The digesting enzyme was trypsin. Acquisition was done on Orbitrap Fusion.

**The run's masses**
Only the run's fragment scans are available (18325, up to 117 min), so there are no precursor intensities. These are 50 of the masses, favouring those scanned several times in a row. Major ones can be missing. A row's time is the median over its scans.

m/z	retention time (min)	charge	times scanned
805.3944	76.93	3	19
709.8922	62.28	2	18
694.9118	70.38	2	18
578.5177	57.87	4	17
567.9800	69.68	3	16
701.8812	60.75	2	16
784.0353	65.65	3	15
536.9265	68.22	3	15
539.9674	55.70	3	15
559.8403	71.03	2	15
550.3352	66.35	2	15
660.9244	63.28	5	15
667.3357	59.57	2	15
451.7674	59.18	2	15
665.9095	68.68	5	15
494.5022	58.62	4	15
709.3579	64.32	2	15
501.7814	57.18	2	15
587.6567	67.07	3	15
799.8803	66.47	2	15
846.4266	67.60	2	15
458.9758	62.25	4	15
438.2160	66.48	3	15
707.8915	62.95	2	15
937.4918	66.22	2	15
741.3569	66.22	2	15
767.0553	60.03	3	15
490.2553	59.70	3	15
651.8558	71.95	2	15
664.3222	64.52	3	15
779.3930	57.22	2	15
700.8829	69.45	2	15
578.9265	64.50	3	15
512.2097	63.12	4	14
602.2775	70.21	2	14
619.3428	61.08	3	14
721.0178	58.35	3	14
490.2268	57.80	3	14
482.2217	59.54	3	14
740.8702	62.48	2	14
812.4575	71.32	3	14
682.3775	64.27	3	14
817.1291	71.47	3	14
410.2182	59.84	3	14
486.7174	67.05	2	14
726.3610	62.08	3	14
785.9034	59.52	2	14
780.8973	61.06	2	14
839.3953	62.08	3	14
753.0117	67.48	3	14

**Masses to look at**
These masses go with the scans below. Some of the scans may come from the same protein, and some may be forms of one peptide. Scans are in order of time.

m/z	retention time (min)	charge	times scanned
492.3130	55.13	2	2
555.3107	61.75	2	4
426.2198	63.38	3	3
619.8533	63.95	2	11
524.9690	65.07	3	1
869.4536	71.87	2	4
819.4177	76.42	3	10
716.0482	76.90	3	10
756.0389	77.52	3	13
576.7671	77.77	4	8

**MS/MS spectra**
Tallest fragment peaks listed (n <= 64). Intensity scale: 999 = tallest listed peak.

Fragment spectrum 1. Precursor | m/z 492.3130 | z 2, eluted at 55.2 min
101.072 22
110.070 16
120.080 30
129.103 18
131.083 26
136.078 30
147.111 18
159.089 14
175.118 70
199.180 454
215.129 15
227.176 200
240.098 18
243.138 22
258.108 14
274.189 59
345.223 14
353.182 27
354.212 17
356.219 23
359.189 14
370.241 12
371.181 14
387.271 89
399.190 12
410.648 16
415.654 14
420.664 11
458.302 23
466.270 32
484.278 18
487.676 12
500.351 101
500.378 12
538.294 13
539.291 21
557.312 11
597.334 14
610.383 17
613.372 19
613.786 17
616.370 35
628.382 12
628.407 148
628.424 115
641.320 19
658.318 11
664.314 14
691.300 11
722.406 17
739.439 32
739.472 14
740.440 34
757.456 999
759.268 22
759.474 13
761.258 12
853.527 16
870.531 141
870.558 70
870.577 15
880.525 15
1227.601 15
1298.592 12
Hits:
#1 LLEQLLVR (confidence 99%)
Ions assigned: 175.118: y1; 274.189: y2; 387.271: y3; 500.351: y4; 628.407: y5; 757.456: y6; 870.531: y7; 227.176: b2; 356.219: b3; 484.278: b4; 370.241: y3-NH3; 739.439: y6-H2O; 740.440: y6-NH3; 853.527: y7-NH3; 466.270: b4-H2O; 199.180: a2; 240.098: internal EQ-H2O; 258.108: internal EQ; 101.072: imm Q

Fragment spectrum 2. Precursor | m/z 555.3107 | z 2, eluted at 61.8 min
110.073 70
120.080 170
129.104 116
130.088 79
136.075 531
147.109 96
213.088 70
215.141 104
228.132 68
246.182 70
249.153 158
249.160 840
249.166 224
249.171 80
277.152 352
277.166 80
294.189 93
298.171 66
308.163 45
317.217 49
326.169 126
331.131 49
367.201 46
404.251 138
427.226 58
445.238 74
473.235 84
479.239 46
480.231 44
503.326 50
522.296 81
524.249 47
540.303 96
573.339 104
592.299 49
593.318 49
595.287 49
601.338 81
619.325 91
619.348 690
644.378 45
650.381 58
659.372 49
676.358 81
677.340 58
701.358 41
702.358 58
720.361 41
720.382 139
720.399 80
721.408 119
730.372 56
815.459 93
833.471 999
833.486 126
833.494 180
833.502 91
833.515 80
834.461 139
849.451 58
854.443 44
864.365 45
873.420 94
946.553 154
Hits:
#1 YILTPDIFK (confidence 99%)
Ions assigned: 522.296: y4; 619.348: y5; 720.399: y6; 833.471: y7; 946.553: y8; 277.152: b2; 130.088: y1-NH3; 601.338: y5-H2O; 815.459: y7-H2O; 249.160: a2; 213.088: internal PD; 326.169: internal PDI; 120.080: imm F; 136.075: imm Y

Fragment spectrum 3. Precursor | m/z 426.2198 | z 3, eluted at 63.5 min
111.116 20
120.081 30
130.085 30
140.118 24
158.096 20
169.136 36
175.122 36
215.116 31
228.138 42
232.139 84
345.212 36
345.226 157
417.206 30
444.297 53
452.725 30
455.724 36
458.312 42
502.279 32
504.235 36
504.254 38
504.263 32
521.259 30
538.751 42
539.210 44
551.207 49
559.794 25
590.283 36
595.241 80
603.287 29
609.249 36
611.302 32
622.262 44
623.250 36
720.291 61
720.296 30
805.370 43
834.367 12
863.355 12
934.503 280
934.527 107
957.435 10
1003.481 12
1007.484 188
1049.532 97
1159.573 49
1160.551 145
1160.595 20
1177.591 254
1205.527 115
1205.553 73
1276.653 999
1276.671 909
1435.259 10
Hits:
#1 VQDPLEIVGLR + a calcium ion in place of two protons (+37.947 Da) (site open) (confidence 90%)
Ions assigned: 175.122: y1; 345.226: y3; 444.297: y4; 934.503: y8; 1049.532: y9; 1177.591: y10; 228.138: b2; 720.291: b6; 1159.573: y10-H2O; 1160.551: y10-NH3; 1276.671: precursor

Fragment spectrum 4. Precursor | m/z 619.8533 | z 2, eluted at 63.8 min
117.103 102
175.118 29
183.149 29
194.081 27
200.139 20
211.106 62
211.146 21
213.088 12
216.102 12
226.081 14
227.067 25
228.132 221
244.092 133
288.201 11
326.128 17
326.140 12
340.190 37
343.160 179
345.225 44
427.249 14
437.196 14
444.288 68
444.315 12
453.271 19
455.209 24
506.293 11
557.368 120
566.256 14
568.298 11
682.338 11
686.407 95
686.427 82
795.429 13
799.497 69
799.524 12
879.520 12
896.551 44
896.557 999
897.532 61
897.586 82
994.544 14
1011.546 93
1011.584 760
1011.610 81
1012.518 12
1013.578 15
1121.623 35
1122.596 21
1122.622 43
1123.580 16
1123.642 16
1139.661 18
Compared with scan 3, the neutral mass is about 37.95 Da lighter. Shared peaks include scan 3's b2, y1, y3 and y4. Moved by the same mass: scan 3's b6 to 682.338, y8 to 896.557, y9 to 1011.584, y10 to 1139.661.
Hits:
#1 VQDPLEIVGLR (confidence 99%)
Ions assigned: 175.118: y1; 288.201: y2; 345.225: y3; 444.288: y4; 557.368: y5; 686.427: y6; 799.497: y7; 896.557: y8; 1011.584: y9; 506.293: y9(2+); 1139.661: y10; 228.132: b2; 343.160: b3; 682.338: b6; 795.429: b7; 879.520: y8-NH3; 994.544: y9-NH3; 1121.623: y10-H2O; 1122.622: y10-NH3; 211.106: b2-NH3; 326.140: b3-NH3; 200.139: a2; 213.088: internal DP; 244.092: internal QD; 453.271: internal PLEI; 455.209: internal DPLE

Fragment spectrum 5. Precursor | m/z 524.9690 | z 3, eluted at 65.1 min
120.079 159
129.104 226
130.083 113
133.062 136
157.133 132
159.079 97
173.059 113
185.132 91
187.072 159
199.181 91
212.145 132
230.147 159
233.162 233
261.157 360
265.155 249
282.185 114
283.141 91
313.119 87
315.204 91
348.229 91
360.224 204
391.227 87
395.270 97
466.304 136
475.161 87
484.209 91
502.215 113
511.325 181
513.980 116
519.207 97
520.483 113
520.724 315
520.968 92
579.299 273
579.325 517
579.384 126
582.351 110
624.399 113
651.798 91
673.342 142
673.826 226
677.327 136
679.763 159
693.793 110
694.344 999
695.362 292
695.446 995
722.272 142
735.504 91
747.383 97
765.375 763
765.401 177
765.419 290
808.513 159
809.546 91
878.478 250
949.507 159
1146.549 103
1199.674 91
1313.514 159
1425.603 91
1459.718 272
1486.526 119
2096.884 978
Hits:
#1 TKPAILALADGSIFR (confidence 99%)
Ions assigned: 579.325: y5; 694.344: y6; 765.401: y7; 878.478: y8; 949.507: y9; 230.147: b2; 511.325: b5; 624.399: b6; 695.446: b7; 348.229: b7(2+); 677.327: y6-NH3; 747.383: y7-H2O; 466.304: internal PAILA; 579.384: internal PAILAL; 120.079: imm F

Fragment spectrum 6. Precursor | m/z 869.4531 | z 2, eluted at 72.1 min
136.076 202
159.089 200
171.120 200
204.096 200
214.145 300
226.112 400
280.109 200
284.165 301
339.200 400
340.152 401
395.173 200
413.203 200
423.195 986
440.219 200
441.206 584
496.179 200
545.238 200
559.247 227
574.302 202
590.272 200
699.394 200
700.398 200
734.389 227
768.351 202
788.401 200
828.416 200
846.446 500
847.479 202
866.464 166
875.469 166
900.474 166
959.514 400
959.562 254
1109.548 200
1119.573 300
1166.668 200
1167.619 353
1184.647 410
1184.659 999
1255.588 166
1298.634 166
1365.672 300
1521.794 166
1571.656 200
Hits:
#1 (-17.03)-QIDTLPQIASQYLHK (confidence 90%)
Ions assigned: 846.446: y7; 959.514: y8; 1184.647: y10; 340.152: b3; 441.206: b4; 1167.619: y10-NH3; 423.195: b4-H2O; 413.203: a4; 136.076: imm Y

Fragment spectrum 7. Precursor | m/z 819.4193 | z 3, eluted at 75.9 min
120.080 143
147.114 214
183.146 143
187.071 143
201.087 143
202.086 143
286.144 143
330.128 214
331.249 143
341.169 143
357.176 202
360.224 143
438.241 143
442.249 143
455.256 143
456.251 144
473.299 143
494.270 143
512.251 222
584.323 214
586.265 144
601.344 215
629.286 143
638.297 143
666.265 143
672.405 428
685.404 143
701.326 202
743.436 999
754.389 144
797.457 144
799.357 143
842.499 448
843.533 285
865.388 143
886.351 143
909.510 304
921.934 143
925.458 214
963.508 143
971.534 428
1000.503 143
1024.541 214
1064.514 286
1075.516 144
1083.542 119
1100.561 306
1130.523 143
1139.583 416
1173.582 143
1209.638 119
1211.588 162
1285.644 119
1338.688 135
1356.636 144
Hits:
#1 VGEGIEKPVDNFAEEVAAQLAAAK (confidence 99%)
Ions assigned: 147.114: y1; 360.224: y4; 473.299: y5; 672.405: y7; 743.436: y8; 842.499: y9; 971.534: y10; 286.144: b3; 456.251: b5; 909.510: b9; 455.256: b9(2+); 1024.541: b10; 1285.644: b12; 438.241: b5-H2O; 1338.688: b13-H2O; 799.357: b15-NH3(2+); 187.071: internal GE; 201.087: internal AE; 330.128: internal AEE; 357.176: internal GEGI; 120.080: imm F

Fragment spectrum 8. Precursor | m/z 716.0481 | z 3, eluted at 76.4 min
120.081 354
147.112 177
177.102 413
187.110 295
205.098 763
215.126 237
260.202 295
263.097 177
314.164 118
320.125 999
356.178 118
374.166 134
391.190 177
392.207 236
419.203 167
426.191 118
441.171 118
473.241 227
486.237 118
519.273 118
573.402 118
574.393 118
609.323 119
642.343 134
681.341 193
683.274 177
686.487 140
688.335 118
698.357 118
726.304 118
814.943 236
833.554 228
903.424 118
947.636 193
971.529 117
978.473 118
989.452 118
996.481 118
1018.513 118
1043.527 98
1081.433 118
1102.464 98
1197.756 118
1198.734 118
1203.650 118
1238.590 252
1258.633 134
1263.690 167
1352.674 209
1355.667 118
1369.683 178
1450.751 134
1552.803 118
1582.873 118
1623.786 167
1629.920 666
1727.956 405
Hits:
#1 GFDVVSGGTENHLFLLSLIK (confidence 90%)
Ions assigned: 147.112: y1; 573.402: y5; 686.487: y6; 833.554: y7; 1197.756: y10; 814.943: y15(2+); 1727.956: y16; 971.529: y18(2+); 205.098: b2; 320.125: b3; 177.102: a2; 120.081: imm F

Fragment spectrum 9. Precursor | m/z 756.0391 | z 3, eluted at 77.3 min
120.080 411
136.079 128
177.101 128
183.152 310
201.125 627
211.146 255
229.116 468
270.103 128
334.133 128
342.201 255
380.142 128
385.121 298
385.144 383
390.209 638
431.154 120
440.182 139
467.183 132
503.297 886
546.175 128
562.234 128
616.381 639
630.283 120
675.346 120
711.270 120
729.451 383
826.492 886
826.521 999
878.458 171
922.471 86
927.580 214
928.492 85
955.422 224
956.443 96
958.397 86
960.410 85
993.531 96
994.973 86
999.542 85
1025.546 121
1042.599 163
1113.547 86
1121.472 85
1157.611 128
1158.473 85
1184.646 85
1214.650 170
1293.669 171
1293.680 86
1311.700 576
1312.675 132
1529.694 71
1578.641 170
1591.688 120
Hits:
#1 DLLSTYDFPGDDTPIIIGSAR (confidence 99%)
Ions assigned: 390.209: y4; 503.297: y5; 616.381: y6; 729.451: y7; 826.521: y8; 927.580: y9; 1042.599: y10; 1157.611: y11; 1214.650: y12; 1311.700: y13; 229.116: b2; 342.201: b3; 955.422: b8; 1025.546: y10-NH3; 1293.680: y13-H2O; 675.346: b6-H2O; 201.125: a2; 183.152: internal PI-CO; 211.146: internal PI; 467.183: internal STYD; 120.080: imm F

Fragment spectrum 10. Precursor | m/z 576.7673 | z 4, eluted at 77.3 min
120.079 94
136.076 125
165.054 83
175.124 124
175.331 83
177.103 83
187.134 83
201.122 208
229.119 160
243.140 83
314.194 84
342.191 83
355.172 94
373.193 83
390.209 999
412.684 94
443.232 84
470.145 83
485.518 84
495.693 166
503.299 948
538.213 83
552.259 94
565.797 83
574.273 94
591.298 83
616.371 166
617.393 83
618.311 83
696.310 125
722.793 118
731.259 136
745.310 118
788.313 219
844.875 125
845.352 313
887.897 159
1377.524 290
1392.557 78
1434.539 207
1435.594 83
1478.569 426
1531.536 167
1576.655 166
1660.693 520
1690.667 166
Hits:
#1 DLLSTYDFPGDDTPIIIGSAR, carrying a calcium ion in place of two protons (+37.947 Da) at an undetermined site (confidence 40%)
#2 none of these (confidence 60%)
Ions assigned: 390.209: y4; 503.299: y5; 616.371: y6; 887.897: y16(2+); 229.119: b2; 1377.524: b12; 1478.569: b13; 201.122: a2; 120.079: imm F; 136.076: imm Y

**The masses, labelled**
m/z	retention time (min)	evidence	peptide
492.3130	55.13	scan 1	LLEQLLVR
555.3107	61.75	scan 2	YILTPDIFK
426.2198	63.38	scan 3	VQDPLEIVGLR, carrying a calcium ion in place of two protons (+37.947 Da) at an undetermined site
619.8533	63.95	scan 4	VQDPLEIVGLR
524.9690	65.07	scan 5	TKPAILALADGSIFR
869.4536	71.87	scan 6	(-17.03)-QIDTLPQIASQYLHK
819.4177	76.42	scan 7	VGEGIEKPVDNFAEEVAAQLAAAK
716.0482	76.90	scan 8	GFDVVSGGTENHLFLLSLIK
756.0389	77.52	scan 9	DLLSTYDFPGDDTPIIIGSAR
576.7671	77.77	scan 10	DLLSTYDFPGDDTPIIIGSAR with a calcium ion in place of two protons (+37.947 Da); the site is not settled (only a guess)